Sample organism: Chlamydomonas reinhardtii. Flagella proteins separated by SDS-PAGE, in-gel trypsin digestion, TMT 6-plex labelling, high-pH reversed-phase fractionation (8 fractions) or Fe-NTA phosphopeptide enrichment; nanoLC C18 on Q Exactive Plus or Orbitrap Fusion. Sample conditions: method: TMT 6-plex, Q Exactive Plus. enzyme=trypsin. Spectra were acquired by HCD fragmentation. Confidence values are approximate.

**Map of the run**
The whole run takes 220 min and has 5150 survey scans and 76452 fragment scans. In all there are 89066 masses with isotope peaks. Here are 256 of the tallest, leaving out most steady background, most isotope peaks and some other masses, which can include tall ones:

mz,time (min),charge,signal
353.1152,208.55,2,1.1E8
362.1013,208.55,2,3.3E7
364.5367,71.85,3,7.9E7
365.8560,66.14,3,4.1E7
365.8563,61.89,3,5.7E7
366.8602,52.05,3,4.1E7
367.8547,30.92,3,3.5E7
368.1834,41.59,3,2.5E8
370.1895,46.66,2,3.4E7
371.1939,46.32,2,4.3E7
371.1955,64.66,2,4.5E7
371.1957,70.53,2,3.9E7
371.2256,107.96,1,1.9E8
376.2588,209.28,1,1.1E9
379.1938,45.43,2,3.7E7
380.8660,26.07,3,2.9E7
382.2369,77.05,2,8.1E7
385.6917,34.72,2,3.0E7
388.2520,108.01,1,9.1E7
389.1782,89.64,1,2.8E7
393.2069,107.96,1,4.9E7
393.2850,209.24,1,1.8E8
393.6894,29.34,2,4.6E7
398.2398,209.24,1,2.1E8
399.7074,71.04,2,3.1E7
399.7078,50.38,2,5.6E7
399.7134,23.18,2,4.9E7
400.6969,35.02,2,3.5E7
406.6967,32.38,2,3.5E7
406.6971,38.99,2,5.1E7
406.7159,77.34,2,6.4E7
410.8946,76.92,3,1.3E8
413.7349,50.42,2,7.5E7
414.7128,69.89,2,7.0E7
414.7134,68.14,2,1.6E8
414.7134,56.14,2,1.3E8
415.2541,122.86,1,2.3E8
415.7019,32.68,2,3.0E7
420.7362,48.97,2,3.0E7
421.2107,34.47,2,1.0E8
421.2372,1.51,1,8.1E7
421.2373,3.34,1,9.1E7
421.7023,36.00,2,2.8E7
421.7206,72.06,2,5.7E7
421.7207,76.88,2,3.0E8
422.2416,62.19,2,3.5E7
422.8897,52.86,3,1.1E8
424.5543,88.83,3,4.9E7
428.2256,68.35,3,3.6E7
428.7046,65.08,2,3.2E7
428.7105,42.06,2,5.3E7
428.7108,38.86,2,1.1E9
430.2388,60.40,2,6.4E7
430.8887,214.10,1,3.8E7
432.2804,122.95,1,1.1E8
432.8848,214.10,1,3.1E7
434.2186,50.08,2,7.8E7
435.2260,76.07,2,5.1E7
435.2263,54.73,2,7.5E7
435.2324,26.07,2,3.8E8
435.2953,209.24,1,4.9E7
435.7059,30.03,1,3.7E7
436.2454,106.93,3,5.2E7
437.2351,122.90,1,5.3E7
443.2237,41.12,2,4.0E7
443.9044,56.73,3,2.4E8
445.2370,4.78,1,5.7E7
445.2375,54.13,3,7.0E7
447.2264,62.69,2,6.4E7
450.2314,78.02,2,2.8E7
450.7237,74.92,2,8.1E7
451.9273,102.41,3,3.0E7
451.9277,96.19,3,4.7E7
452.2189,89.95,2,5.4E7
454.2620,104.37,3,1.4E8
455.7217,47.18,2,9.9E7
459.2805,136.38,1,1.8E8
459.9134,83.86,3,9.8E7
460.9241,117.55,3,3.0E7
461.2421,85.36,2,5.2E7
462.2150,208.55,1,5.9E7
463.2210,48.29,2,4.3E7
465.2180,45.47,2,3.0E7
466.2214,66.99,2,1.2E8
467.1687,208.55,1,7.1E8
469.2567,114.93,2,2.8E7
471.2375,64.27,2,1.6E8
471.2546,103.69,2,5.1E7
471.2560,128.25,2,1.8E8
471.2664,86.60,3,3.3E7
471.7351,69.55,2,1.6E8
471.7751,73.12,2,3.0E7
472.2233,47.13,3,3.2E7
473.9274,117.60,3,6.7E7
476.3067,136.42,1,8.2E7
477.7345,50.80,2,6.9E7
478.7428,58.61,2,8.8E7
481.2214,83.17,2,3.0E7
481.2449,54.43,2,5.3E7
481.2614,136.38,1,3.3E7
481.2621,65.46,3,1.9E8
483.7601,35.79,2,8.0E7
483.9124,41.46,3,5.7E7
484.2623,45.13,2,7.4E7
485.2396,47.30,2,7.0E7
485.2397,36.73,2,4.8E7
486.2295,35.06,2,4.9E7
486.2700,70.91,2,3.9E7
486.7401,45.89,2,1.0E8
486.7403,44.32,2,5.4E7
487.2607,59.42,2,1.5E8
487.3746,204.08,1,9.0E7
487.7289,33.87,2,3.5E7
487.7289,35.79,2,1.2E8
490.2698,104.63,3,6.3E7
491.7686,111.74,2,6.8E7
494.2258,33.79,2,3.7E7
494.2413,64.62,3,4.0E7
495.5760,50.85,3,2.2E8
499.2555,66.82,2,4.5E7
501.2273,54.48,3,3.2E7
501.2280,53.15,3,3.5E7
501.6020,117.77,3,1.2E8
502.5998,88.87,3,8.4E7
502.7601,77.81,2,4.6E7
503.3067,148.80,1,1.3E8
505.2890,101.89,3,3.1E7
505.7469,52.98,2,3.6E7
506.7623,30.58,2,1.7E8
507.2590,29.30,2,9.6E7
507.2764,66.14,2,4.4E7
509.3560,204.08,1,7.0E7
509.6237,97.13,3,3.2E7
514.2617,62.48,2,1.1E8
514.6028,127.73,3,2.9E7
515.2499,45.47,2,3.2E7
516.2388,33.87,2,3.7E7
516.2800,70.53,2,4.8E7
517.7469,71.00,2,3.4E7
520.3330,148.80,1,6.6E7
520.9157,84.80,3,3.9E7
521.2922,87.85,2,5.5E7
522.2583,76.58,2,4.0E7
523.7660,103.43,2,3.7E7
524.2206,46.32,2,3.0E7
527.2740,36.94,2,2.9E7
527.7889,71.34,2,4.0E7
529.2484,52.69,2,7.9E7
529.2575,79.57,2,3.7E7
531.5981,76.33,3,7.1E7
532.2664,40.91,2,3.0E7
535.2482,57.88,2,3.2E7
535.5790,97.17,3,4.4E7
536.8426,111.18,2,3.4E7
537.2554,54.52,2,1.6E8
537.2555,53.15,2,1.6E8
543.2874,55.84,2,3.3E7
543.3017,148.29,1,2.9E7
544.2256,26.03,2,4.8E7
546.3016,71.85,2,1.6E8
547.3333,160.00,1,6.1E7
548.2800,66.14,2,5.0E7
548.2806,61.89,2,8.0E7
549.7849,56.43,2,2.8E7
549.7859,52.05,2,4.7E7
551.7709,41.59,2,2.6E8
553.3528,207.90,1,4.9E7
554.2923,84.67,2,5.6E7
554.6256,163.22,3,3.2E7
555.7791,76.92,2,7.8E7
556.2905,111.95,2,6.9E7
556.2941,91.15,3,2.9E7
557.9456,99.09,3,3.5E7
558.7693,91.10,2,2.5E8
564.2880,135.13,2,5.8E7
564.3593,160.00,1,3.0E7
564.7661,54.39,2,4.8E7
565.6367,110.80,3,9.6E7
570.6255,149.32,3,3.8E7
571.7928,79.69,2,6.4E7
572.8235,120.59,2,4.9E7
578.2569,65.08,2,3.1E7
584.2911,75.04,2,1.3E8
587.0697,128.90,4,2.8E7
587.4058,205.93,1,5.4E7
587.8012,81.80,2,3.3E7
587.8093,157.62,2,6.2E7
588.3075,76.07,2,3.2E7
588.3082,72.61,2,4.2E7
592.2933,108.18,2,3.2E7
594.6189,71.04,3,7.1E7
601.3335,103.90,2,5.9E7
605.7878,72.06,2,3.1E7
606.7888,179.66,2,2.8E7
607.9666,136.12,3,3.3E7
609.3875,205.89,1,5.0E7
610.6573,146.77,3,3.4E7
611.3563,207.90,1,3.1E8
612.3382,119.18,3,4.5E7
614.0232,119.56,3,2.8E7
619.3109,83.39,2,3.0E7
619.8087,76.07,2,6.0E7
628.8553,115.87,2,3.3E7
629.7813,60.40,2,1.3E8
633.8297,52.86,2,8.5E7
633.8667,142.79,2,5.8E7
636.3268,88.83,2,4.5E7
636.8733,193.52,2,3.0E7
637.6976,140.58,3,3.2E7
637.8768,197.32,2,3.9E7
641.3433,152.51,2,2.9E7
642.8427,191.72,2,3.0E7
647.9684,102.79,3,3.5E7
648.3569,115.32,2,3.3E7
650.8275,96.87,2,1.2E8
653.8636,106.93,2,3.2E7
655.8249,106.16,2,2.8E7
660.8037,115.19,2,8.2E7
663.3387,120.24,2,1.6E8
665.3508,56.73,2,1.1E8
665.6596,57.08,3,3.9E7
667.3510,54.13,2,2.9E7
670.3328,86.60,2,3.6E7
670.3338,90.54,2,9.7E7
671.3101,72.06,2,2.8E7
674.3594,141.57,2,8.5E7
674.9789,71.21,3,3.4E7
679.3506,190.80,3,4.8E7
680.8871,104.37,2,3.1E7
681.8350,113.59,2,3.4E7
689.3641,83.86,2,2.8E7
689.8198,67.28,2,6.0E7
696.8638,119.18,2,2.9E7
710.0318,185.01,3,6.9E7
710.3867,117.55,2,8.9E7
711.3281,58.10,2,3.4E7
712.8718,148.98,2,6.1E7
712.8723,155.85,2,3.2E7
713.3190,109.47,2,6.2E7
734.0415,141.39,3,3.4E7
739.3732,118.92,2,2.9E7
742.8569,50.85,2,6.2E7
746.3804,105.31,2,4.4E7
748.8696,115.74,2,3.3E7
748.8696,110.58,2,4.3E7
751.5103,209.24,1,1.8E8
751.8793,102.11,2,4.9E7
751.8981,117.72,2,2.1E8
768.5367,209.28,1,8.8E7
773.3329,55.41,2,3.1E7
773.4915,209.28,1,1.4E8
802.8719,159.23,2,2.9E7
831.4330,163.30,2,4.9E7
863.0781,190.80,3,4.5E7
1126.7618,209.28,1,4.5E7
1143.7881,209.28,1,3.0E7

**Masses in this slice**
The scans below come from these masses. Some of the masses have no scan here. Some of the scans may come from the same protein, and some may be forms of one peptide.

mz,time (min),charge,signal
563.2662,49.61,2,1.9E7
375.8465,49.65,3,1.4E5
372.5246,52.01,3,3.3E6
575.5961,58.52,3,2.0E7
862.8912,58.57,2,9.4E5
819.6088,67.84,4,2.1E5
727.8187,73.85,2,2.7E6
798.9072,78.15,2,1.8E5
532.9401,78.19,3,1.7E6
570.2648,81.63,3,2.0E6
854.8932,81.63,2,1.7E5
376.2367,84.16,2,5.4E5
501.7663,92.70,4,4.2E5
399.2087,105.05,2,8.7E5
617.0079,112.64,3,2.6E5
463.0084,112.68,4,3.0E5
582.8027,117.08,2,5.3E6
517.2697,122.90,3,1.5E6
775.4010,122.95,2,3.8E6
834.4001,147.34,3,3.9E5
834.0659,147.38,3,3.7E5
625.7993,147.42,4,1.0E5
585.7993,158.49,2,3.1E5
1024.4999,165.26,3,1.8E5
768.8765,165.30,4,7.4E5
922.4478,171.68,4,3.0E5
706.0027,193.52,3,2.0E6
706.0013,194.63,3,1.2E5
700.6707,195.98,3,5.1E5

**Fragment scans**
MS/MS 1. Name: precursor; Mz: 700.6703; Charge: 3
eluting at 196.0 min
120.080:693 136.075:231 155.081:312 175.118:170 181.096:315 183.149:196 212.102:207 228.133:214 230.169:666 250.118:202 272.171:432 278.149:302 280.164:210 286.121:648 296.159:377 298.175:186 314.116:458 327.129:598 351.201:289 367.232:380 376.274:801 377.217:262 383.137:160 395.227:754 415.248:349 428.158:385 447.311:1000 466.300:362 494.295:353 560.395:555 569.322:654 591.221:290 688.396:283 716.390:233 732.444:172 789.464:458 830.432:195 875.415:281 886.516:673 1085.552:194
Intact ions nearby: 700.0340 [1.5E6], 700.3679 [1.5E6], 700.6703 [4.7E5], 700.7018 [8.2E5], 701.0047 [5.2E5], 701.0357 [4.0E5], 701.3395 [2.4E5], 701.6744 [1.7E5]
Peak identities:
120.080 → imm F
175.118 → y1+
212.102 → int GGP
230.169 → cleaved tag
272.171 → y2+
280.164 → int SPL-H2O
298.175 → int SPL
415.248 → b3+
494.295 → b4-H2O+
569.322 → b5+
688.396 → a6+
716.390 → b6+
830.432 → b7+
875.415 → y7-H3PO4+
1085.552 → y9-H3PO4+
Candidate peptides: {"(tmt)-AGGPGFNSPLFQQMS(ph)PR": "99%"}
From: Uncharacterized protein (CHLRE_11g479550v5, A0A2K3D8K9)

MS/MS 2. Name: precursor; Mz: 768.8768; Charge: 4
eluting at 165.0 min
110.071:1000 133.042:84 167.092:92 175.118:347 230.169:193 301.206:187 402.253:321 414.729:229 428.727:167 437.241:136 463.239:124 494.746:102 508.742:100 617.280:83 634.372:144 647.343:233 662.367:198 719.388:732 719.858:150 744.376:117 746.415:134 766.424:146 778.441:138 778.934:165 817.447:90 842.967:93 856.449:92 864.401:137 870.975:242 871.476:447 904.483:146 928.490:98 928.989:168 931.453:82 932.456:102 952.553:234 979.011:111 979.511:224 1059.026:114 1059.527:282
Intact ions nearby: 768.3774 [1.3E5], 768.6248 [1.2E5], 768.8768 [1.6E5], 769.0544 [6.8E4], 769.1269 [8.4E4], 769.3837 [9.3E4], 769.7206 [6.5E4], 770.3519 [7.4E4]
Peak identities:
110.071 → imm H
133.042 → imm C(cam)
175.118 → y1+
230.169 → cleaved tag
301.206 → b1+
402.253 → b2+
428.727 → b6++
508.742 → b7++
634.372 → a4+
662.367 → b4+
719.388 → b5+
778.441 → y16-H3PO4++
856.449 → b6+
870.975 → y18-H3PO4++
871.476 → y18-H3PO4++ M+1
928.490 → y19-H3PO4++
928.989 → y19-H3PO4++ M+1
952.553 → y10-H3PO4+
979.011 → y20-H3PO4++
979.511 → y20-H3PO4++ M+1
1059.026 → y21-H3PO4++
1059.527 → y21-H3PO4++ M+1
Candidate peptides: {"(tmt)-ATPYGHC(cam)TDGQGGYVARPLS(ph)GSAVALR as its M+2 isotope": "45%", "(tmt)-ATPYGHC(cam)TDGQGGYVARPLSGS(ph)AVALR as its M+2 isotope": "45%"}
The site of the modification is ambiguous.
From: Flagellar associated protein (CHLRE_03g145387v5, A0A2K3DV98)

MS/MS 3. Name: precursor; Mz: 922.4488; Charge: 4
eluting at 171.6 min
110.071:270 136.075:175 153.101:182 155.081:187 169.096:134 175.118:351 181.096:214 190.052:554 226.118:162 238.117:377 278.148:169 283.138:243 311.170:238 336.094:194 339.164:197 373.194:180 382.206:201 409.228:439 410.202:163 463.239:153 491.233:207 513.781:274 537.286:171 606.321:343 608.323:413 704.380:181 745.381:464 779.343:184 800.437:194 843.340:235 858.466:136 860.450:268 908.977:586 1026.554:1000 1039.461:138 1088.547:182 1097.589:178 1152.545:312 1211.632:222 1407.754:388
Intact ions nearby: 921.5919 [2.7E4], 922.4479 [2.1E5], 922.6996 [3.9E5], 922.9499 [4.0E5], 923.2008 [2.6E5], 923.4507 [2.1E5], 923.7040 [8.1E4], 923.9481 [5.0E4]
Peak identities:
110.071 → imm H
136.075 → imm Y
155.081 → int PG
169.096 → int AP
175.118 → y1+
190.052 → b1+
226.118 → int PQ
283.138 → int PGQ
311.170 → int PVN
336.094 → int T(ph)PG
339.164 → int PPGS
373.194 → y6++
382.206 → int APVN
409.228 → y3+
410.202 → int PPGSA
491.233 → int PQAGH
513.781 → y9++
537.286 → y4+
606.321 → y11++
608.323 → y5+
704.380 → y13++
745.381 → y6+
779.343 → b7-CH4SO+
843.340 → b7+
858.466 → y7+
860.450 → y17++
908.977 → y18++
1026.554 → y9+
1039.461 → b9+
1088.547 → b10-CH4SO+
1097.589 → y10+
1152.545 → b10+
1211.632 → y11+
1407.754 → y13+
Candidate peptides: {"(ac)-M(ox)YPQAGHPVLPGQT(ph)PGTPPGSAPVNAPALHAQPHR": "60%", "(ac)-M(ox)YPQAGHPVLPGQTPGT(ph)PPGSAPVNAPALHAQPHR": "30%"}
The site of the modification is ambiguous.
From: VWFA domain-containing protein (CHLRE_08g364300v5, A0A2K3DGS4)

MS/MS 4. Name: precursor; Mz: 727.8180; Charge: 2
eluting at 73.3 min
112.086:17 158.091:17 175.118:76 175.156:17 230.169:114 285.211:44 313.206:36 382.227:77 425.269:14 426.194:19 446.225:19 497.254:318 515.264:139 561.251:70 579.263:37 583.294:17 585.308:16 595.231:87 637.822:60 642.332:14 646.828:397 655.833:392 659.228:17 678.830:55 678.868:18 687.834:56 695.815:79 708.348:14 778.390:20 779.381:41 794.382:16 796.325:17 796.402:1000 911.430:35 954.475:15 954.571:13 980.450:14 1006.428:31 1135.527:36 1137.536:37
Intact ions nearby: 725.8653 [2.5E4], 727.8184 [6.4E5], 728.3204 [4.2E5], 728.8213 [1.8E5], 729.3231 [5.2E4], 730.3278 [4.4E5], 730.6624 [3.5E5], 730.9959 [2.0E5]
Peak identities:
112.086 → imm R-NH3
158.091 → y1-NH3+
175.118 → y1+
230.169 → cleaved tag
446.225 → b2-H3PO4+
561.251 → b3-H3PO4+
585.308 → y7+
595.231 → b3-CH4SO+
642.332 → y8+
659.228 → b3+
678.830 → precursor-H3PO4++
695.815 → precursor-CH4SO++
779.381 → y10-NH3+
796.402 → y10+
911.430 → y11+
980.450 → y12-H3PO4+
Candidate peptides: {"(tmt)-M(ox)S(ph)DPGGPAGGGAR": "99%"}
From: Uncharacterized protein (CHLRE_11g479550v5, A0A2K3D8K9)

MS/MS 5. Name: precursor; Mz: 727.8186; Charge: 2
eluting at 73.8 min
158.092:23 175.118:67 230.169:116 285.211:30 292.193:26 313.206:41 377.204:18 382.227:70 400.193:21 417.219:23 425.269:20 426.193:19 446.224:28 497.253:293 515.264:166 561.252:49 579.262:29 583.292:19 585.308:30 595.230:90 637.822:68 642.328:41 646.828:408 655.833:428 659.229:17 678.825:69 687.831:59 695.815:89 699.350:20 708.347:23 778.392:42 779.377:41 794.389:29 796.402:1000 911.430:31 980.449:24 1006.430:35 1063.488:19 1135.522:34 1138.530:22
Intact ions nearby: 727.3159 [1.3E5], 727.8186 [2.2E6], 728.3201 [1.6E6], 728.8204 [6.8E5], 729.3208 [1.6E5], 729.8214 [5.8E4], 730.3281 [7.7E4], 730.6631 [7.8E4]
Same precursor as scan 4. Shared peaks include that scan's b3+, y1+, y7+, y8+, y10+ and y11+.
Peak identities:
158.092 → y1-NH3+
175.118 → y1+
230.169 → cleaved tag
377.204 → b1+
400.193 → y5-NH3+
417.219 → y5+
446.224 → b2-H3PO4+
561.252 → b3-H3PO4+
585.308 → y7+
595.230 → b3-CH4SO+
642.328 → y8+
659.229 → b3+
678.825 → precursor-H3PO4++
695.815 → precursor-CH4SO++
699.350 → y9+
779.377 → y10-NH3+
796.402 → y10+
911.430 → y11+
980.449 → y12-H3PO4+
Candidate peptides: {"(tmt)-M(ox)S(ph)DPGGPAGGGAR": "99%"}
From: Uncharacterized protein (CHLRE_11g479550v5, A0A2K3D8K9)

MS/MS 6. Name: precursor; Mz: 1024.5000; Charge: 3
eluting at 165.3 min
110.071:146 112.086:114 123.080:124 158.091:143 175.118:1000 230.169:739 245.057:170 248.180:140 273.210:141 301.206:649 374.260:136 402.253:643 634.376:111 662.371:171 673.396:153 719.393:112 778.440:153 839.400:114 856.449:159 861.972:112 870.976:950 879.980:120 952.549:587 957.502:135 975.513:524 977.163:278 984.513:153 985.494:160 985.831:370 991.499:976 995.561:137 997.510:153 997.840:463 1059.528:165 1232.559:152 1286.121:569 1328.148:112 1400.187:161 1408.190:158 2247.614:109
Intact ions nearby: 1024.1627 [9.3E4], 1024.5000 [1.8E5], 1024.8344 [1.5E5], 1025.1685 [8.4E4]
Peak identities:
110.071 → imm H
112.086 → imm R-NH3
158.091 → y1-NH3+
175.118 → y1+
230.169 → cleaved tag
273.210 → a1+
301.206 → b1+
374.260 → a2+
402.253 → b2+
634.376 → a4+
662.371 → b4+
673.396 → y7+
719.393 → b5+
778.440 → y16-H3PO4++
856.449 → b6+
870.976 → y18-H3PO4++
952.549 → y10-H3PO4+
991.499 → precursor-H3PO4+++
1232.559 → b9+
1286.121 → y25-H3PO4++
Candidate peptides: {"(tmt)-ATPYGHC(cam)TDGQGGYVARPLS(ph)GSAVALR as its M+1 isotope": "85%"}
From: Flagellar associated protein (CHLRE_03g145387v5, A0A2K3DV98)

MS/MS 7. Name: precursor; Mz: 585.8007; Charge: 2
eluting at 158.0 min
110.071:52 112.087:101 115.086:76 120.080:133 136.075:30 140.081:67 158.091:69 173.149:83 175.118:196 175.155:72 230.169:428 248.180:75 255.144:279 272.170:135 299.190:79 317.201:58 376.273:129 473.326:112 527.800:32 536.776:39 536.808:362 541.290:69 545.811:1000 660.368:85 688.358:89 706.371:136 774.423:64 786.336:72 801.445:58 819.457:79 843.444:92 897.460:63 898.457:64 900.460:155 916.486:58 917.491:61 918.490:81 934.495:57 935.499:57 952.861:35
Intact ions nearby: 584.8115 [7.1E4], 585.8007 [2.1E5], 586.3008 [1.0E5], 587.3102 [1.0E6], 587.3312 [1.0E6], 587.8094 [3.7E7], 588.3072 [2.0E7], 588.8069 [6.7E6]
Peak identities:
112.087 → imm R-NH3
120.080 → imm F
158.091 → y1-NH3+
175.118 → y1+
230.169 → cleaved tag
255.144 → y2-NH3+
272.170 → y2+
536.808 → precursor-H3PO4++
541.290 → b5-H3PO4+
688.358 → b6-H3PO4+
774.423 → y8+
786.336 → b6+
801.445 → b7-H3PO4+
Candidate peptides: {"(tmt)-S(ph)GGAGFLPR": "90%"}
From: Uncharacterized protein (CHLRE_11g479550v5, A0A2K3D8K9)

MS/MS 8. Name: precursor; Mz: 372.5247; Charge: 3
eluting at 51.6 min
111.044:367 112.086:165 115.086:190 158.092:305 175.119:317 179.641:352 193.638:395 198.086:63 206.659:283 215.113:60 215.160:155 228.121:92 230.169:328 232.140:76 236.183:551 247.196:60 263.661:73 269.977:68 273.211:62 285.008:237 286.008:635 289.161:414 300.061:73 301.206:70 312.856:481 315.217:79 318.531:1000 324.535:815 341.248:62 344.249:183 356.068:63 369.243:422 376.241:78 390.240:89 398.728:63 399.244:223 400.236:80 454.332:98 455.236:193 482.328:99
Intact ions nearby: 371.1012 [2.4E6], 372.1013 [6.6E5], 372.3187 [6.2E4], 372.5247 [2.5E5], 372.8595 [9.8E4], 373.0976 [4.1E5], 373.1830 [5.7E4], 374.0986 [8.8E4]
Peak identities:
112.086 → imm R-NH3
158.092 → y1-NH3+
175.119 → y1+
193.638 → b1++
215.113 → y2-NH3+
230.169 → cleaved tag
232.140 → y2+
289.161 → y3+
482.328 → b2-NH3+
Candidate peptides: {"(tmt)-RLM(ox)T(ph)GGR": "60%"}
From: Flagellar associated protein (CHLRE_03g145387v5, A0A2K3DV98), if the peptide is right

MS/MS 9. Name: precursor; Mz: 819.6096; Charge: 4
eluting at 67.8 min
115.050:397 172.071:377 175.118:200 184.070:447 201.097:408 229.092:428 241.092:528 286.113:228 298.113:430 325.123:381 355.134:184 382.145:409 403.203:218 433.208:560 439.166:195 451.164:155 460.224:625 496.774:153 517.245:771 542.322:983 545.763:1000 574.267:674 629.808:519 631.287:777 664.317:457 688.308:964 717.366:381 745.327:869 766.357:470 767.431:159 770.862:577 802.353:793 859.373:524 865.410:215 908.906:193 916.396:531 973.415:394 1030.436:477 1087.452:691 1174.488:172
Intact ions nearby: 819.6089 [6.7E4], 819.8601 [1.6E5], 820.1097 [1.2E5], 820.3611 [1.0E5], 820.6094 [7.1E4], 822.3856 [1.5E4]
Peak identities:
115.050 → int GG
172.071 → int GGG
175.118 → y1+
229.092 → int GGGG
403.203 → y5+
433.208 → b5++
460.224 → y6+
496.774 → b7-H3PO4++
517.245 → y7+
542.322 → b3-H3PO4+
545.763 → b7++
574.267 → y8+
629.808 → b9++
631.287 → y9+
664.317 → b10-H2O++
688.308 → y10+
717.366 → b12-H3PO4++
745.327 → y11+
766.357 → b12++
767.431 → b5-H3PO4+
802.353 → y12+
859.373 → y13+
865.410 → b5+
908.906 → b17++
916.396 → y14+
973.415 → y15+
1030.436 → y16+
1087.452 → y17+
1174.488 → y18+
Candidate peptides: {"(tmt)-S(ph)RSPQPQPASADGGGGGGGGGGSGGGGGGGGGGGGGGGGR": "75%", "(tmt)-SRS(ph)PQPQPASADGGGGGGGGGGSGGGGGGGGGGGGGGGGR": "20%"}
The site of the modification is ambiguous.
From: Uncharacterized protein (CHLRE_11g479550v5, A0A2K3D8K9)

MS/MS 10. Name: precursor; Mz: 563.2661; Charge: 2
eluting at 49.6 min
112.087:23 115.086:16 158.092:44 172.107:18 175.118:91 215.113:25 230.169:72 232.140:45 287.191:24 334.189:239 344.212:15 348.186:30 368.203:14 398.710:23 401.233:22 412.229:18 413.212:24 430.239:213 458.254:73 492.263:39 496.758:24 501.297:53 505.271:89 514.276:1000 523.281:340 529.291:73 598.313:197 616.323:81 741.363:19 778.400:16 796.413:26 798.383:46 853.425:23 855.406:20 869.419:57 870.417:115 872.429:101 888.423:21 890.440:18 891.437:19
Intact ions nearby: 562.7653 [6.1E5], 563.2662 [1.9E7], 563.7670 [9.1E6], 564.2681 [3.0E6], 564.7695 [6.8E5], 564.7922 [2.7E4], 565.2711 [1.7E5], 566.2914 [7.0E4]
Peak identities:
112.087 → imm R-NH3
158.092 → y1-NH3+
175.118 → y1+
215.113 → y2-NH3+
230.169 → cleaved tag
232.140 → y2+
287.191 → b1+
344.212 → b2+
401.233 → b3+
412.229 → y4-H2O+
413.212 → y4-NH3+
430.239 → y4+
458.254 → b4+
501.297 → a5+
514.276 → precursor-H3PO4++
529.291 → b5+
598.313 → b6-H3PO4+
741.363 → y9-H3PO4+
796.413 → b8-H3PO4+
Candidate peptides: {"(tmt)-GGGGAS(ph)PTGR": "99%"}
From: Flagellar associated protein (CHLRE_03g145387v5, A0A2K3DV98)

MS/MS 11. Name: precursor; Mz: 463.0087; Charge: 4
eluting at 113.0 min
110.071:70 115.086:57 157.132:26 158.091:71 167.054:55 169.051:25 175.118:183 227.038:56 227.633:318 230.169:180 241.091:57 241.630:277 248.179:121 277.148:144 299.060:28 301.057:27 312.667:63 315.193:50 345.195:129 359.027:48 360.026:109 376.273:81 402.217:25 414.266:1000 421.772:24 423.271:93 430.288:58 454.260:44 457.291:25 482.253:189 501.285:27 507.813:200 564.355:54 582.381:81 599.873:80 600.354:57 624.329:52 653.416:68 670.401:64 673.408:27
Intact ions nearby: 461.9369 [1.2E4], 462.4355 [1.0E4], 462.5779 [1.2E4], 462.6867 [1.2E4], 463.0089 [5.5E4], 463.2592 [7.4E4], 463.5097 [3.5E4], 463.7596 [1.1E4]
Peak identities:
110.071 → imm H
158.091 → y1-NH3+
175.118 → y1+
230.169 → cleaved tag
241.630 → b2++
277.148 → b3++
312.667 → b4++
345.195 → b1+
421.772 → y5-H3PO4++
454.260 → a2+
457.291 → y6-H3PO4++
482.253 → b2+
507.813 → y7-H3PO4++
564.355 → y8-H3PO4++
599.873 → y9-H3PO4++
624.329 → b4+
Candidate peptides: {"(tmt)-DHAALTAS(ph)IQK(tmt)R": "95%"}
From: Flagellar associated protein (CHLRE_03g145387v5, A0A2K3DV98)

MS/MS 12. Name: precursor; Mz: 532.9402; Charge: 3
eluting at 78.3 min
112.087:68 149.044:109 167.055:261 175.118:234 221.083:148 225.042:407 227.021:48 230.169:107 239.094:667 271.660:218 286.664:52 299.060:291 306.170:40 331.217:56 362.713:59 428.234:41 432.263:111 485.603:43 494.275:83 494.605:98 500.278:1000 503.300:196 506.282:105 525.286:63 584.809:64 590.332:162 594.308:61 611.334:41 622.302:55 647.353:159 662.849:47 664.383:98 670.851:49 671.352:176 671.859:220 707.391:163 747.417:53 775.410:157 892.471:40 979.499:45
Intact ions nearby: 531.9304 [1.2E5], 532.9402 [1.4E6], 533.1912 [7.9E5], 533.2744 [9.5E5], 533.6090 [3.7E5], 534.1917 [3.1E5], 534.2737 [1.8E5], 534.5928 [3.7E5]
Peak identities:
112.087 → imm R-NH3
175.118 → y1+
230.169 → cleaved tag
271.660 → y4++
306.170 → y5-H3PO4++
331.217 → b1+
362.713 → y6-H3PO4++
428.234 → y3-NH3+
432.263 → b2+
500.278 → precursor-H3PO4+++
503.300 → b3+
525.286 → y4-NH3+
584.809 → y11-H3PO4++
590.332 → b4+
611.334 → y5-H3PO4+
647.353 → b5+
747.417 → a6+
775.410 → b6+
Candidate peptides: {"(tmt)-TTASGQLS(ph)PNRR": "99%"}
From: Uncharacterized protein (CHLRE_11g479550v5, A0A2K3D8K9)

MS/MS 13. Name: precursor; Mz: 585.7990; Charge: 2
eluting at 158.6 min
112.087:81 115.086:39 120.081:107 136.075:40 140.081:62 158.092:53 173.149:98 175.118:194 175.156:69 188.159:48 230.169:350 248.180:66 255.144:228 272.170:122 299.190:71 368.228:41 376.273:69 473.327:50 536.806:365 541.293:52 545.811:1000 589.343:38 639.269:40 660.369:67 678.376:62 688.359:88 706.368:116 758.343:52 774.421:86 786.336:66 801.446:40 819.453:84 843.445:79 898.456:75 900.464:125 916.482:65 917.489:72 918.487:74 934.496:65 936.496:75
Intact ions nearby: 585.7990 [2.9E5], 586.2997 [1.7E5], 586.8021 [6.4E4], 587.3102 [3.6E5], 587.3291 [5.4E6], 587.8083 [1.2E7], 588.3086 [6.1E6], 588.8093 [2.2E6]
The same precursor as scan 7. Shared peaks include that scan's b6+, y1+, y2+ and y8+.
Peak identities:
112.087 → imm R-NH3
120.081 → imm F
158.092 → y1-NH3+
175.118 → y1+
230.169 → cleaved tag
255.144 → y2-NH3+
272.170 → y2+
368.228 → y3-NH3+
536.806 → precursor-H3PO4++
541.293 → b5-H3PO4+
589.343 → y5+
639.269 → b5+
688.359 → b6-H3PO4+
758.343 → a6+
774.421 → y8+
786.336 → b6+
801.446 → b7-H3PO4+
Candidate peptides: {"(tmt)-S(ph)GGAGFLPR": "99%"}
From: Uncharacterized protein (CHLRE_11g479550v5, A0A2K3D8K9)

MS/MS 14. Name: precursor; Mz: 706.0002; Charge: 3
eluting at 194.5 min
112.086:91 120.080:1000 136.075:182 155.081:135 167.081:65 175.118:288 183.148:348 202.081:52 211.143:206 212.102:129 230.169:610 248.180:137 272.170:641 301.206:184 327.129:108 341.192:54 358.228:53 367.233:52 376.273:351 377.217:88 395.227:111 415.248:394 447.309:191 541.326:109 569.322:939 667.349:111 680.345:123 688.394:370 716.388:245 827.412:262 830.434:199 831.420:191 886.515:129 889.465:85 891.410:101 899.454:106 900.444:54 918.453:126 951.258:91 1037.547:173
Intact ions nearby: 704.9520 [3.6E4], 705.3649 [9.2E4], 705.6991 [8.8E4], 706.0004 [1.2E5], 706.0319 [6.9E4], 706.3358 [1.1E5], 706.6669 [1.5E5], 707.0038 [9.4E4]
Against scan 1, this peptide measures about 15.99 Da heavier. Recurring here: scan 1's b3+, b5+, b6+, b7+, y1+ and y2+.
Peak identities:
112.086 → imm R-NH3
120.080 → imm F
155.081 → int GP
175.118 → y1+
183.148 → int PL-CO
202.081 → int NS
211.143 → int PL
212.102 → int GGP
230.169 → cleaved tag
272.170 → y2+
301.206 → b1+
341.192 → y3-H3PO4+
358.228 → b2+
415.248 → b3+
541.326 → a5+
569.322 → b5+
688.394 → a6+
716.388 → b6+
830.434 → b7+
891.410 → y7-H3PO4+
899.454 → b8-H2O+
900.444 → b8-NH3+
Candidate peptides: {"(tmt)-AGGPGFNSPLFQQM(ox)S(ph)PR": "99%"}
From: Uncharacterized protein (CHLRE_11g479550v5, A0A2K3D8K9)

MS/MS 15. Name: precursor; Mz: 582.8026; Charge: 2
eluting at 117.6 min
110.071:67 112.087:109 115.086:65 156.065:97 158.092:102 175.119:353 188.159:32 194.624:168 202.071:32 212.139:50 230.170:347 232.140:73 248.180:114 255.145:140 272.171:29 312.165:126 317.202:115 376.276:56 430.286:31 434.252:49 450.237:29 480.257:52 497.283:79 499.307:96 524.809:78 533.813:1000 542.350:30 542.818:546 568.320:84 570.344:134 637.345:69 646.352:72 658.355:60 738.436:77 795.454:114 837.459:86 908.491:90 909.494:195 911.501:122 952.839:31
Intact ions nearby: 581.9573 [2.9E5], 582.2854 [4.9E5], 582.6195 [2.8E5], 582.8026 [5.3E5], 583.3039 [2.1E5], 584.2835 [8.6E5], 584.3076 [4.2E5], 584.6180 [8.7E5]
Peak identities:
112.087 → imm R-NH3
158.092 → y1-NH3+
175.119 → y1+
230.170 → cleaved tag
255.145 → y2-NH3+
272.171 → y2+
312.165 → y3-NH3+
317.202 → b1+
430.286 → b2+
480.257 → y5-NH3+
497.283 → y5+
499.307 → b3-H3PO4+
533.813 → precursor-H3PO4++
568.320 → y6+
570.344 → b4-H3PO4+
637.345 → y7-H3PO4+
738.436 → b6-H3PO4+
795.454 → b7-H3PO4+
Candidate peptides: {"(tmt)-SIS(ph)APAGPR": "99%"}
From: Flagellar associated protein (CHLRE_03g145387v5, A0A2K3DV98)

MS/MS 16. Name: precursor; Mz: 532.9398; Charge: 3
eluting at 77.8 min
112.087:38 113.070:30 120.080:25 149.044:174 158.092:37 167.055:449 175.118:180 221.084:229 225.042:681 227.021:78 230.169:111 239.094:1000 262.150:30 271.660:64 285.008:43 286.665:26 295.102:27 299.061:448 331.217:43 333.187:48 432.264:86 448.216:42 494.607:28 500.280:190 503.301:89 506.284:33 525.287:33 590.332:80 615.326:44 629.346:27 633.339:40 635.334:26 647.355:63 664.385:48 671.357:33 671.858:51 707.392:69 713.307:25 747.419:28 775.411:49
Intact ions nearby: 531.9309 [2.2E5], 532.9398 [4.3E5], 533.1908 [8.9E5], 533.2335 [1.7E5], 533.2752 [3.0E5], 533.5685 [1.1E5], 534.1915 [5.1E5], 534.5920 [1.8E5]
Same precursor as scan 12. Shared peaks include scan 12's b1+, b2+, b3+, b4+, b5+, b6+, y1+ and y4++.
Peak identities:
112.087 → imm R-NH3
158.092 → y1-NH3+
175.118 → y1+
230.169 → cleaved tag
271.660 → y4++
331.217 → b1+
432.264 → b2+
500.280 → precursor-H3PO4+++
503.301 → b3+
525.287 → y4-NH3+
590.332 → b4+
629.346 → b5-H2O+
647.355 → b5+
747.419 → a6+
775.411 → b6+
Candidate peptides: {"(tmt)-TTASGQLS(ph)PNRR": "99%"}
From: Uncharacterized protein (CHLRE_11g479550v5, A0A2K3D8K9)

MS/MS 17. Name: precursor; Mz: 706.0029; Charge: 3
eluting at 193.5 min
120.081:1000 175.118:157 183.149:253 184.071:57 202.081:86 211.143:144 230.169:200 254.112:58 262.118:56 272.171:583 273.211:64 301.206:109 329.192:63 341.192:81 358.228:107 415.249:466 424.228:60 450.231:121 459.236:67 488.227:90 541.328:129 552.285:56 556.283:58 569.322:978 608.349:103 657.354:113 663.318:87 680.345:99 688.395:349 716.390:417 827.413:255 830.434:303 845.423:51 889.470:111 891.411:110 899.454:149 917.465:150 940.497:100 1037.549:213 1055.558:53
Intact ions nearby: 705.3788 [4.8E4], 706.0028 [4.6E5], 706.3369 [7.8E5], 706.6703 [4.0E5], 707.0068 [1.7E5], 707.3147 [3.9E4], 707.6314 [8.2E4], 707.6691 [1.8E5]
The same precursor as scan 14. Recurring here: scan 14's b1+, b2+, b3+, b5+, b6+, b7+, y1+ and y2+.
Peak identities:
120.081 → imm F
175.118 → y1+
183.149 → int PL-CO
184.071 → int NS-H2O
202.081 → int NS
211.143 → int PL
230.169 → cleaved tag
262.118 → int FN
272.171 → y2+
273.211 → a1+
301.206 → b1+
341.192 → y3-H3PO4+
358.228 → b2+
415.249 → b3+
488.227 → y4-H3PO4+
541.328 → a5+
569.322 → b5+
688.395 → a6+
716.390 → b6+
830.434 → b7+
889.470 → a8+
891.411 → y7-H3PO4+
899.454 → b8-H2O+
917.465 → b8+
Candidate peptides: {"(tmt)-AGGPGFNSPLFQQM(ox)S(ph)PR": "99%"}
From: Uncharacterized protein (CHLRE_11g479550v5, A0A2K3D8K9)

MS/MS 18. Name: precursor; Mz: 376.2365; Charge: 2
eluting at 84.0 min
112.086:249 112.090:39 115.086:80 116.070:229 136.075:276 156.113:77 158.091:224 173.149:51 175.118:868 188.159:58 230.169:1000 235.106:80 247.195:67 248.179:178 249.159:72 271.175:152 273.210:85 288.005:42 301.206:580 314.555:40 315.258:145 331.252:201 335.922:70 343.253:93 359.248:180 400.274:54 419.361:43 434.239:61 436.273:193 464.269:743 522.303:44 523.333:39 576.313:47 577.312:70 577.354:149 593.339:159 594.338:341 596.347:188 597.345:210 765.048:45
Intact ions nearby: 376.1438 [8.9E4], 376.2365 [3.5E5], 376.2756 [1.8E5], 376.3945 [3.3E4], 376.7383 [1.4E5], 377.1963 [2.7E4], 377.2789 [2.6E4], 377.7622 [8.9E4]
Peak identities: no ion series assigned
Candidate peptides: unassigned

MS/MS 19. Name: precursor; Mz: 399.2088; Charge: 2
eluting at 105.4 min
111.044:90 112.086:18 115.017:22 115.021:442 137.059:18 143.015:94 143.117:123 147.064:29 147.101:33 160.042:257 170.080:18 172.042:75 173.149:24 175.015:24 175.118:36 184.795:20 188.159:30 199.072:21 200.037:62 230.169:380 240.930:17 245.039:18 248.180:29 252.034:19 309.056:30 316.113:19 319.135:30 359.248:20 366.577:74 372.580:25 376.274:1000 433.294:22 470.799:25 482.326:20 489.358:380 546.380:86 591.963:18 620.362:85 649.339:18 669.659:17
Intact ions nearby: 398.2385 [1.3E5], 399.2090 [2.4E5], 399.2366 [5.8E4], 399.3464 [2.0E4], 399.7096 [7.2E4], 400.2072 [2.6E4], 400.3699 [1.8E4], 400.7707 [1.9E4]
Peak identities: no ion series assigned
Candidate peptides: unassigned

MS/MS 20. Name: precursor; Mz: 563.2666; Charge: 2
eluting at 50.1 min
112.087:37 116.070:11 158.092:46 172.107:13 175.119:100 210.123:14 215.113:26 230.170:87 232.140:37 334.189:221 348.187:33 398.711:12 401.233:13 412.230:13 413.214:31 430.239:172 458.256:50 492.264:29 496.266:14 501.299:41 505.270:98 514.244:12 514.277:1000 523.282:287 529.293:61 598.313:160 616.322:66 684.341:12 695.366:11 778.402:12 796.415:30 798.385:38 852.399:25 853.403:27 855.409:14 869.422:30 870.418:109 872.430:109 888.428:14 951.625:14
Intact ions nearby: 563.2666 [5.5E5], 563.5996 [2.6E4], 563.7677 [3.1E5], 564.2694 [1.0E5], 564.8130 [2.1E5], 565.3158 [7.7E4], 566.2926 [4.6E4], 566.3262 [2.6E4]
The same precursor as scan 10. The peaks in common include scan 10's b3+, b4+, b5+, y1+, y2+ and y4+.
Peak identities:
112.087 → imm R-NH3
158.092 → y1-NH3+
175.119 → y1+
215.113 → y2-NH3+
230.170 → cleaved tag
232.140 → y2+
401.233 → b3+
412.230 → y4-H2O+
413.214 → y4-NH3+
430.239 → y4+
458.256 → b4+
501.299 → a5+
514.277 → precursor-H3PO4++
529.293 → b5+
598.313 → b6-H3PO4+
684.341 → y8-H3PO4+
695.366 → b7-H3PO4+
796.415 → b8-H3PO4+
Candidate peptides: {"(tmt)-GGGGAS(ph)PTGR": "99%"}
From: Flagellar associated protein (CHLRE_03g145387v5, A0A2K3DV98)

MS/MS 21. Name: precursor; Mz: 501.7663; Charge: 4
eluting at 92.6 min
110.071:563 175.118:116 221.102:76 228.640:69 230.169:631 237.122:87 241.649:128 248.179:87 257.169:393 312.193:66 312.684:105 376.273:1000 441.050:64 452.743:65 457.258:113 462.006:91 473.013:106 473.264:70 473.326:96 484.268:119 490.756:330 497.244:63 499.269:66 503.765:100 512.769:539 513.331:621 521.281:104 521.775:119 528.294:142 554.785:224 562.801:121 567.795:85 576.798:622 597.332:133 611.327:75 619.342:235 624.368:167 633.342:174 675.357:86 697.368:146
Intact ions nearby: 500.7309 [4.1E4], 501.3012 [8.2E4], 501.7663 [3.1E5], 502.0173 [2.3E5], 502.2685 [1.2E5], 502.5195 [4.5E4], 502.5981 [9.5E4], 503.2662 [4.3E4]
Peak identities:
110.071 → imm H
230.169 → cleaved tag
257.169 → y2++
312.684 → y3-NH3++
376.273 → y1+
457.258 → b3-H3PO4+
497.244 → int PARGD
512.769 → b9-H3PO4++
513.331 → y2+
528.294 → b4-H3PO4+
576.798 → b10-H3PO4++
597.332 → y8-NH3++
624.368 → y3-NH3+
633.342 → b11-H3PO4++
697.368 → b12-H3PO4++
Candidate peptides: {"(tmt)-GTS(ph)APARGDQLQHK(tmt)": "50%", "(tmt)-GT(ph)SAPARGDQLQHK(tmt)": "45%"}
The site of the modification is ambiguous.
From: Flagellar associated protein (CHLRE_03g145387v5, A0A2K3DV98)

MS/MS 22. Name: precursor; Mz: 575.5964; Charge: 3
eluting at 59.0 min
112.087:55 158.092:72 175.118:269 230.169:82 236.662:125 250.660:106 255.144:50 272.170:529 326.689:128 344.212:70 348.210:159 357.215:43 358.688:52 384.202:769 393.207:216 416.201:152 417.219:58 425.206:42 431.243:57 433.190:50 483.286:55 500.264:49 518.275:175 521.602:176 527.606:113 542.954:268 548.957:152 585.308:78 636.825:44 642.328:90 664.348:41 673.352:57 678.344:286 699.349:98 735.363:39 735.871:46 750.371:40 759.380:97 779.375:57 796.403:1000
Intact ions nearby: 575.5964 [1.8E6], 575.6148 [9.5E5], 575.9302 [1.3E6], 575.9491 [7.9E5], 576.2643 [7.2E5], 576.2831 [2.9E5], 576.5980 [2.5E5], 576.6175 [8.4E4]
Against scan 5, the neutral mass is about 270.14 Da heavier. The peaks in common include that scan's y1+, y5+, y7+, y8+, y9+ and y10+.
Peak identities:
112.087 → imm R-NH3
158.092 → y1-NH3+
175.118 → y1+
230.169 → cleaved tag
250.660 → b3++
344.212 → b2+
358.688 → b5-H3PO4++
416.201 → b6-H3PO4++
417.219 → y5+
483.286 → b3-NH3+
585.308 → y7+
642.328 → y8+
699.349 → y9+
779.375 → y10-NH3+
796.403 → y10+
Candidate peptides: {"(tmt)-GGRM(ox)S(ph)DPGGPAGGGAR": "99%"}
From: Uncharacterized protein (CHLRE_11g479550v5, A0A2K3D8K9)

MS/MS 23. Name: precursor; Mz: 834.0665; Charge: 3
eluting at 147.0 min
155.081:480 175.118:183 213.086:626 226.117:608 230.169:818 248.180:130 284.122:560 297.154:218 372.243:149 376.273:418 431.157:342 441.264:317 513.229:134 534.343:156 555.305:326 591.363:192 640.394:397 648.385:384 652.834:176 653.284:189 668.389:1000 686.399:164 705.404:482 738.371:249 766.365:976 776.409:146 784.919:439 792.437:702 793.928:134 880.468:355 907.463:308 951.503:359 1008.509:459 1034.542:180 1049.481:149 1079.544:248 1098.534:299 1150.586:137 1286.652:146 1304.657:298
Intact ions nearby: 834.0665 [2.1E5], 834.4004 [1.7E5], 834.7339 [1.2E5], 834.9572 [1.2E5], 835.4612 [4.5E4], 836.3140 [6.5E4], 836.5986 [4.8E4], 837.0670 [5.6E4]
Peak identities:
155.081 → int PG
213.086 → int PD
226.117 → int PGA
230.169 → cleaved tag
284.122 → int PDA
297.154 → int PGAA
372.243 → b2+
376.273 → y1+
431.157 → int PDAM(ox)
441.264 → b3-H3PO4+
513.229 → int PGAATD
534.343 → y3+
555.305 → b5-H3PO4+
591.363 → y4+
648.385 → y5+
652.834 → y13++
653.284 → b5+
668.389 → b6-H3PO4+
705.404 → y6+
738.371 → a6+
766.365 → b6+
792.437 → y7+
880.468 → b8-H3PO4+
907.463 → y8+
951.503 → b9-H3PO4+
1008.509 → y9+
1049.481 → b9+
1079.544 → y10+
1098.534 → b10-H3PO4+
1150.586 → y11+
1286.652 → y13-H2O+
1304.657 → y13+
Candidate peptides: {"(tmt)-AAS(ph)GGLPDAM(ox)PGAATDSGGGGTK(tmt)": "99%"}
From: Uncharacterized protein (CHLRE_11g479550v5, A0A2K3D8K9)

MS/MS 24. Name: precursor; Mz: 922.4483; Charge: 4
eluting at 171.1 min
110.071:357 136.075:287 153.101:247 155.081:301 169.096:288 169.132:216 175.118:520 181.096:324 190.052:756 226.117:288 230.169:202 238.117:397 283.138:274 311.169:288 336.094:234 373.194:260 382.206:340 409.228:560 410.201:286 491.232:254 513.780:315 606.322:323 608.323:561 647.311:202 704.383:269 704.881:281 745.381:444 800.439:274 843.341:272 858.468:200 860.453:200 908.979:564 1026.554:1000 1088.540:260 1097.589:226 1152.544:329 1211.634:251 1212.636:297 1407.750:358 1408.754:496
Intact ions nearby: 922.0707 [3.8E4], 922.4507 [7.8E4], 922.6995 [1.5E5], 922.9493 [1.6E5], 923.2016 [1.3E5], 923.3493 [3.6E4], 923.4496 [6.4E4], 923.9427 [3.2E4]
Peak identities:
110.071 → imm H
136.075 → imm Y
155.081 → int PG
169.096 → int AP
175.118 → y1+
190.052 → b1+
226.117 → int PQ
283.138 → int PGQ
311.169 → int PVN
336.094 → int T(ph)PG
373.194 → y6++
382.206 → int APVN
409.228 → y3+
410.201 → int PPGSA
491.232 → int PQAGH
513.780 → y9++
606.322 → y11++
608.323 → y5+
704.383 → y13++
704.881 → y13++ M+1
745.381 → y6+
843.341 → b7+
858.468 → y7+
860.453 → y17++
908.979 → y18++
1026.554 → y9+
1088.540 → b10-CH4SO+
1097.589 → y10+
1152.544 → b10+
1211.634 → y11+
1212.636 → y11+ M+1
1407.750 → y13+
1408.754 → y13+ M+1
Candidate peptides: {"(ac)-M(ox)YPQAGHPVLPGQT(ph)PGTPPGSAPVNAPALHAQPHR": "60%", "(ac)-M(ox)YPQAGHPVLPGQTPGT(ph)PPGSAPVNAPALHAQPHR": "30%"}
The site of the modification is ambiguous.
From: VWFA domain-containing protein (CHLRE_08g364300v5, A0A2K3DGS4)

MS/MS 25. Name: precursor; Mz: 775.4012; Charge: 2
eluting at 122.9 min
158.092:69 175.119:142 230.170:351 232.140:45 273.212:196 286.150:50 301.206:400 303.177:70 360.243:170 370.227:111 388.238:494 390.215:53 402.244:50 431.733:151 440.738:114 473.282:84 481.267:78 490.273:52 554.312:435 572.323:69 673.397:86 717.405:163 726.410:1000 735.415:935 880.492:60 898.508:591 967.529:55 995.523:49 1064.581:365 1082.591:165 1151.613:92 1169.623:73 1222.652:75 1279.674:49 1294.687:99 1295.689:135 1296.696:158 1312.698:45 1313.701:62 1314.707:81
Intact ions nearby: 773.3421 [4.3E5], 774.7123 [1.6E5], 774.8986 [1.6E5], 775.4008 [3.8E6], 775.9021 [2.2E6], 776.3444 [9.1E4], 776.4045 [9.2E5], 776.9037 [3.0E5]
Peak identities:
158.092 → y1-NH3+
175.119 → y1+
230.170 → cleaved tag
232.140 → y2+
273.212 → a1+
286.150 → y3-NH3+
301.206 → b1+
303.177 → y3+
360.243 → a2+
370.227 → b2-H2O+
388.238 → b2+
402.244 → y4+
473.282 → y5+
554.312 → b4-H3PO4+
673.397 → y7+
726.410 → precursor-H3PO4++
880.492 → y9-H2O+
898.508 → y9+
967.529 → y10-H3PO4+
1064.581 → y11-H3PO4+
1151.613 → y12-H3PO4+
Candidate peptides: {"(tmt)-ASPS(ph)PQTVAVAGR": "99%"}
From: Uncharacterized protein (CHLRE_11g479550v5, A0A2K3D8K9)

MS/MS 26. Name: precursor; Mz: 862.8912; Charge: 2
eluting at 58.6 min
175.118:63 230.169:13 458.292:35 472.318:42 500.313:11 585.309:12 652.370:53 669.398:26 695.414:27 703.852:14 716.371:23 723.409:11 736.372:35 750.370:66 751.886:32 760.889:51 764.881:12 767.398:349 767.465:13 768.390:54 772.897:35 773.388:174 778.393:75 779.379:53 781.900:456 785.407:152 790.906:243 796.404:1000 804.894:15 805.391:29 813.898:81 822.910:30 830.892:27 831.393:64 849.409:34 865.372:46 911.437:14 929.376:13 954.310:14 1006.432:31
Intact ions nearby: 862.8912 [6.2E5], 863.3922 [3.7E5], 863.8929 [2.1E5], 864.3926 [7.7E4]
The same neutral mass as scan 22, in a different charge state and at about the same time. Recurring here: that scan's y1+, y7+ and y10+.
Peak identities:
175.118 → y1+
230.169 → cleaved tag
472.318 → a3+
500.313 → b3+
585.309 → y7+
716.371 → b5-H3PO4+
779.379 → y10-NH3+
796.404 → y10+
813.898 → precursor-H3PO4++
830.892 → precursor-CH4SO++
831.393 → b6-H3PO4+
865.372 → b6-CH4SO+
911.437 → y11+
929.376 → b6+
Candidate peptides: {"(tmt)-GGRM(ox)S(ph)DPGGPAGGGAR": "90%"}
From: Uncharacterized protein (CHLRE_11g479550v5, A0A2K3D8K9)

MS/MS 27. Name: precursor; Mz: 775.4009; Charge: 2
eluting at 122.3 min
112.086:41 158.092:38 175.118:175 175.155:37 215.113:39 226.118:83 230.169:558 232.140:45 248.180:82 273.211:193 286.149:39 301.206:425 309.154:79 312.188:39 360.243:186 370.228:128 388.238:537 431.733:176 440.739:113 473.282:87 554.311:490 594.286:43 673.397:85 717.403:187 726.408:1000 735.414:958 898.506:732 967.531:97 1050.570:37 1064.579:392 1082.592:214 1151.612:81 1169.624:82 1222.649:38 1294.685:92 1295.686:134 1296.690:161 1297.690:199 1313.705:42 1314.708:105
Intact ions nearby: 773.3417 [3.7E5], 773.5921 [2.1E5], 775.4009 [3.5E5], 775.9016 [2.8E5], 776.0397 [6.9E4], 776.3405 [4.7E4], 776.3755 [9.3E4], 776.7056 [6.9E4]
The same precursor as scan 25. Shared peaks include scan 25's b1+, b2+, y1+, y2+, y5+, y7+ and y9+.
Peak identities:
112.086 → imm R-NH3
158.092 → y1-NH3+
175.118 → y1+
215.113 → y2-NH3+
226.118 → int PQ
230.169 → cleaved tag
232.140 → y2+
273.211 → a1+
286.149 → y3-NH3+
301.206 → b1+
360.243 → a2+
370.228 → b2-H2O+
388.238 → b2+
473.282 → y5+
554.311 → b4-H3PO4+
673.397 → y7+
726.408 → precursor-H3PO4++
898.506 → y9+
967.531 → y10-H3PO4+
1050.570 → b9-H3PO4+
1064.579 → y11-H3PO4+
1151.612 → y12-H3PO4+
Candidate peptides: {"(tmt)-ASPS(ph)PQTVAVAGR": "98%"}
From: Uncharacterized protein (CHLRE_11g479550v5, A0A2K3D8K9)

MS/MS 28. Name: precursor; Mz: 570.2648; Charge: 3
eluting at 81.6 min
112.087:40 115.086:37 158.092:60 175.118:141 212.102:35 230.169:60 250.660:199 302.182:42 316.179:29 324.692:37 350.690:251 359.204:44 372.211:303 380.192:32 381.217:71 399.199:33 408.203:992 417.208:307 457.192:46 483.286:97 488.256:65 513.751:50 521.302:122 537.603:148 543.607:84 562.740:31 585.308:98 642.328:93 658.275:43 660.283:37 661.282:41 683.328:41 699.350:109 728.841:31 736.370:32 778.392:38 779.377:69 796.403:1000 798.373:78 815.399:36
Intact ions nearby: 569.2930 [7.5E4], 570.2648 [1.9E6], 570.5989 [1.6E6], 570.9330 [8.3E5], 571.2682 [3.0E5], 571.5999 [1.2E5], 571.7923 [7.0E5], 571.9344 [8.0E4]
Compared with scan 22, the neutral mass is about 15.99 Da lighter. Shared peaks include scan 22's b3++, y1+, y7+, y8+, y9+ and y10+.
Peak identities:
112.087 → imm R-NH3
158.092 → y1-NH3+
175.118 → y1+
212.102 → int PGG
230.169 → cleaved tag
250.660 → b3++
316.179 → b4++
350.690 → b5-H3PO4++
380.192 → int PGGPA
408.203 → b6-H3PO4++
457.192 → b6++
483.286 → b3-NH3+
488.256 → y6+
513.751 → b9-H3PO4++
537.603 → precursor-H3PO4+++
562.740 → b9++
585.308 → y7+
642.328 → y8+
683.328 → b14-H3PO4++
699.350 → y9+
779.377 → y10-NH3+
796.403 → y10+
815.399 → b6-H3PO4+
Candidate peptides: {"(tmt)-GGRMS(ph)DPGGPAGGGAR": "99%"}
From: Uncharacterized protein (CHLRE_11g479550v5, A0A2K3D8K9)

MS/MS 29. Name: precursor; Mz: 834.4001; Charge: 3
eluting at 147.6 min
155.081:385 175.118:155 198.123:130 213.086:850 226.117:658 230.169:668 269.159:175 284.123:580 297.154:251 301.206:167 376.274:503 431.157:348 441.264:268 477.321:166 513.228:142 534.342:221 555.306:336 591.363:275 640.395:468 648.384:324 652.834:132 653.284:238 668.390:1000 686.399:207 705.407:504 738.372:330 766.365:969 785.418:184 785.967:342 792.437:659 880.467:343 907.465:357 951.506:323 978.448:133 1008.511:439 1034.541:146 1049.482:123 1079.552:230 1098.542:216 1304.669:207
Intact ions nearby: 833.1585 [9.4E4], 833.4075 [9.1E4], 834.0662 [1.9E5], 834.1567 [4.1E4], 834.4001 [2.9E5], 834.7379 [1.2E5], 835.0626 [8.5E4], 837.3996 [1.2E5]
Peak identities:
155.081 → int PG
213.086 → int PD
226.117 → int PGA
230.169 → cleaved tag
284.123 → int PDA
297.154 → int PGAA
301.206 → b1+
376.274 → y1+
431.157 → int PDAM(ox)
441.264 → b3-H3PO4+
477.321 → y2+
513.228 → int PGAATD
534.342 → y3+
555.306 → b5-H3PO4+
591.363 → y4+
648.384 → y5+
652.834 → y13++
653.284 → b5+
668.390 → b6-H3PO4+
705.407 → y6+
738.372 → a6+
766.365 → b6+
792.437 → y7+
880.467 → b8-H3PO4+
907.465 → y8+
951.506 → b9-H3PO4+
978.448 → b8+
1008.511 → y9+
1049.482 → b9+
1079.552 → y10+
1098.542 → b10-H3PO4+
1304.669 → y13+
Candidate peptides: {"(tmt)-AAS(ph)GGLPDAM(ox)PGAATDSGGGGTK(tmt) as its M+1 isotope": "99%"}
From: Uncharacterized protein (CHLRE_11g479550v5, A0A2K3D8K9)

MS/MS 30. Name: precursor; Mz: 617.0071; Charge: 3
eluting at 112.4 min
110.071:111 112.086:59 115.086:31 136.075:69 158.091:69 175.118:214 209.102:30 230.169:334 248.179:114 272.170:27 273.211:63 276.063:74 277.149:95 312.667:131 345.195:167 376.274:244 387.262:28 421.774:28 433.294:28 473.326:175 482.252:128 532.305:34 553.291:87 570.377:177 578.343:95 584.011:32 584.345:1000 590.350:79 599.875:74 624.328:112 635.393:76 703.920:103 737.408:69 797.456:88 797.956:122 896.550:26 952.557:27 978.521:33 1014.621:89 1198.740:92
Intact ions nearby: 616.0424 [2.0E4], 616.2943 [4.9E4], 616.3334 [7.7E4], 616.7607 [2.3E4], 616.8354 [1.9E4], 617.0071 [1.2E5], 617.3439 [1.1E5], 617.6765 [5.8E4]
Same neutral mass as scan 11, at another charge. Recurring here: scan 11's b1+, b2+, b3++, b4+, b4++ and y1+.
Peak identities:
110.071 → imm H
112.086 → imm R-NH3
158.091 → y1-NH3+
175.118 → y1+
209.102 → int HA
230.169 → cleaved tag
277.149 → b3++
312.667 → b4++
345.195 → b1+
387.262 → y4++
421.774 → y5-H3PO4++
482.252 → b2+
553.291 → b3+
584.345 → precursor-H3PO4+++
599.875 → y9-H3PO4++
624.328 → b4+
635.393 → y10-H3PO4++
703.920 → y11-H3PO4++
737.408 → b5+
978.521 → b8-H3PO4+
1014.621 → y7-H3PO4+
1198.740 → y9-H3PO4+
Candidate peptides: {"(tmt)-DHAALTAS(ph)IQK(tmt)R": "95%"}
From: Flagellar associated protein (CHLRE_03g145387v5, A0A2K3DV98)

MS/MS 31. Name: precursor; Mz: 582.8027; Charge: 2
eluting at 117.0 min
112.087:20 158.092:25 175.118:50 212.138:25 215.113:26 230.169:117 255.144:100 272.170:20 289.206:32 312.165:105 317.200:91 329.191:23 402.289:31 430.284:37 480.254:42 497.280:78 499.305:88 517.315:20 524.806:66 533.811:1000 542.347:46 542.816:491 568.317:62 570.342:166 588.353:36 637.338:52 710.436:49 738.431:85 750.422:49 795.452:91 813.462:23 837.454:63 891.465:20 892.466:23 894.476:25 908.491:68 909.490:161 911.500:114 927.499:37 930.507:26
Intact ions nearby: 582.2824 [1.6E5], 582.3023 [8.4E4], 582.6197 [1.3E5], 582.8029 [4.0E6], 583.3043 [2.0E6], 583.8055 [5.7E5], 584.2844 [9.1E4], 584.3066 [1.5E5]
Same precursor as scan 15. Recurring here: scan 15's b1+, b2+, y1+, y2+, y5+ and y6+.
Peak identities:
112.087 → imm R-NH3
158.092 → y1-NH3+
175.118 → y1+
230.169 → cleaved tag
255.144 → y2-NH3+
272.170 → y2+
289.206 → a1+
312.165 → y3-NH3+
317.200 → b1+
329.191 → y3+
402.289 → a2+
430.284 → b2+
480.254 → y5-NH3+
497.280 → y5+
499.305 → b3-H3PO4+
533.811 → precursor-H3PO4++
568.317 → y6+
570.342 → b4-H3PO4+
637.338 → y7-H3PO4+
738.431 → b6-H3PO4+
750.422 → y8-H3PO4+
795.452 → b7-H3PO4+
Candidate peptides: {"(tmt)-SIS(ph)APAGPR": "99%"}
From: Flagellar associated protein (CHLRE_03g145387v5, A0A2K3DV98)

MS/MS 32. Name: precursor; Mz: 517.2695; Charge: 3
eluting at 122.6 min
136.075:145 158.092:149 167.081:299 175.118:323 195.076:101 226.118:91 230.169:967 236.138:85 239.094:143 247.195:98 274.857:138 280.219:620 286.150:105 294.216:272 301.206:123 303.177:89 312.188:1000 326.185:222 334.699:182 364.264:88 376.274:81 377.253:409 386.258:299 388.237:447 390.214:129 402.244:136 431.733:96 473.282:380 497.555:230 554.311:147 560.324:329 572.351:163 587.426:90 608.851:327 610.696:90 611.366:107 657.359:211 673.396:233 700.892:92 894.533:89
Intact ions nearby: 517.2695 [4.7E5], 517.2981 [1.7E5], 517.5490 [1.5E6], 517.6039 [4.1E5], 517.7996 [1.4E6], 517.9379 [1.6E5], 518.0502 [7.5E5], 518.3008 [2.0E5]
Same neutral mass as scan 27, at another charge and at about the same time. Shared peaks include scan 27's b1+, b2+, y1+, y5+ and y7+.
Peak identities:
158.092 → y1-NH3+
175.118 → y1+
230.169 → cleaved tag
286.150 → y3-NH3+
301.206 → b1+
303.177 → y3+
388.237 → b2+
402.244 → y4+
473.282 → y5+
554.311 → b4-H3PO4+
572.351 → y6+
673.396 → y7+
Candidate peptides: {"(tmt)-ASPS(ph)PQTVAVAGR": "99%"}
From: Uncharacterized protein (CHLRE_11g479550v5, A0A2K3D8K9)

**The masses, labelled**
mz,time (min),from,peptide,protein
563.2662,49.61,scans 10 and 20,(tmt)-GGGGAS(ph)PTGR,Flagellar associated protein (A0A2K3DV98)
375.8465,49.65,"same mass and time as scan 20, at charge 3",(tmt)-GGGGAS(ph)PTGR,Flagellar associated protein (A0A2K3DV98)
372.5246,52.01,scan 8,(tmt)-RLM(ox)T(ph)GGR (uncertain),"Flagellar associated protein (A0A2K3DV98), if the peptide is right"
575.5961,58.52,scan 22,(tmt)-GGRM(ox)S(ph)DPGGPAGGGAR,Uncharacterized protein (A0A2K3D8K9)
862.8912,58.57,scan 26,(tmt)-GGRM(ox)S(ph)DPGGPAGGGAR,Uncharacterized protein (A0A2K3D8K9)
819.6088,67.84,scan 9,(tmt)-S(ph)RSPQPQPASADGGGGGGGGGGSGGGGGGGGGGGGGGGGR (site uncertain),Uncharacterized protein (A0A2K3D8K9)
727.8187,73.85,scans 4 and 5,(tmt)-M(ox)S(ph)DPGGPAGGGAR,Uncharacterized protein (A0A2K3D8K9)
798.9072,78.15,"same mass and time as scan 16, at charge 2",(tmt)-TTASGQLS(ph)PNRR,Uncharacterized protein (A0A2K3D8K9)
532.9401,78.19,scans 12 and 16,(tmt)-TTASGQLS(ph)PNRR,Uncharacterized protein (A0A2K3D8K9)
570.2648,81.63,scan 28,(tmt)-GGRMS(ph)DPGGPAGGGAR,Uncharacterized protein (A0A2K3D8K9)
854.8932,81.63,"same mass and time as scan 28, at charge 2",(tmt)-GGRMS(ph)DPGGPAGGGAR,Uncharacterized protein (A0A2K3D8K9)
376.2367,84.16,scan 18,unknown,-
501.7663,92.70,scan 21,(tmt)-GTS(ph)APARGDQLQHK(tmt) (site uncertain),Flagellar associated protein (A0A2K3DV98)
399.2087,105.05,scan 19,unknown,-
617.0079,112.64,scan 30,(tmt)-DHAALTAS(ph)IQK(tmt)R,Flagellar associated protein (A0A2K3DV98)
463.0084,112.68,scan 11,(tmt)-DHAALTAS(ph)IQK(tmt)R,Flagellar associated protein (A0A2K3DV98)
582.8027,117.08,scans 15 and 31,(tmt)-SIS(ph)APAGPR,Flagellar associated protein (A0A2K3DV98)
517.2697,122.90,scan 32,(tmt)-ASPS(ph)PQTVAVAGR,Uncharacterized protein (A0A2K3D8K9)
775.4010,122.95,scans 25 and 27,(tmt)-ASPS(ph)PQTVAVAGR,Uncharacterized protein (A0A2K3D8K9)
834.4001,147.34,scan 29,(tmt)-AAS(ph)GGLPDAM(ox)PGAATDSGGGGTK(tmt) as its M+1 isotope,Uncharacterized protein (A0A2K3D8K9)
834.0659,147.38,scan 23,(tmt)-AAS(ph)GGLPDAM(ox)PGAATDSGGGGTK(tmt),Uncharacterized protein (A0A2K3D8K9)
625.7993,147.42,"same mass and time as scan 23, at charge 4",(tmt)-AAS(ph)GGLPDAM(ox)PGAATDSGGGGTK(tmt),Uncharacterized protein (A0A2K3D8K9)
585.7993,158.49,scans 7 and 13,(tmt)-S(ph)GGAGFLPR,Uncharacterized protein (A0A2K3D8K9)
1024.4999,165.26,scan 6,(tmt)-ATPYGHC(cam)TDGQGGYVARPLS(ph)GSAVALR as its M+1 isotope,Flagellar associated protein (A0A2K3DV98)
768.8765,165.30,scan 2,(tmt)-ATPYGHC(cam)TDGQGGYVARPLS(ph)GSAVALR as its M+2 isotope (site uncertain),Flagellar associated protein (A0A2K3DV98)
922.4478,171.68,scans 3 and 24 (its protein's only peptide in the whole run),(ac)-M(ox)YPQAGHPVLPGQT(ph)PGTPPGSAPVNAPALHAQPHR (site uncertain),VWFA domain-containing protein (A0A2K3DGS4) (rests on one peptide)
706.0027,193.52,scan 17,(tmt)-AGGPGFNSPLFQQM(ox)S(ph)PR,Uncharacterized protein (A0A2K3D8K9)
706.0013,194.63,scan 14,(tmt)-AGGPGFNSPLFQQM(ox)S(ph)PR,Uncharacterized protein (A0A2K3D8K9)
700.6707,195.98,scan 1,(tmt)-AGGPGFNSPLFQQMS(ph)PR,Uncharacterized protein (A0A2K3D8K9)

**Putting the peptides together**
- Scans 1, 4, 5, 7, 9, 12, 13, 14, 16, 17, 22, 23, 25, 26, 27, 28, 29 and 32: 8 peptides of Uncharacterized protein (CHLRE_11g479550v5, A0A2K3D8K9). These scans cover residues 50-72, 637-649, 706-722, 955-970, 1011-1050, 1056-1064 and 1125-1136 of its 1357 residues.
- Scans 2, 6, 10, 11, 15, 20, 21, 30 and 31: 5 peptides of Flagellar associated protein (CHLRE_03g145387v5, A0A2K3DV98). These scans cover residues 40-48, 79-90, 240-249, 281-307 and 405-418 of its 528 residues. Scan 8 may belong here too.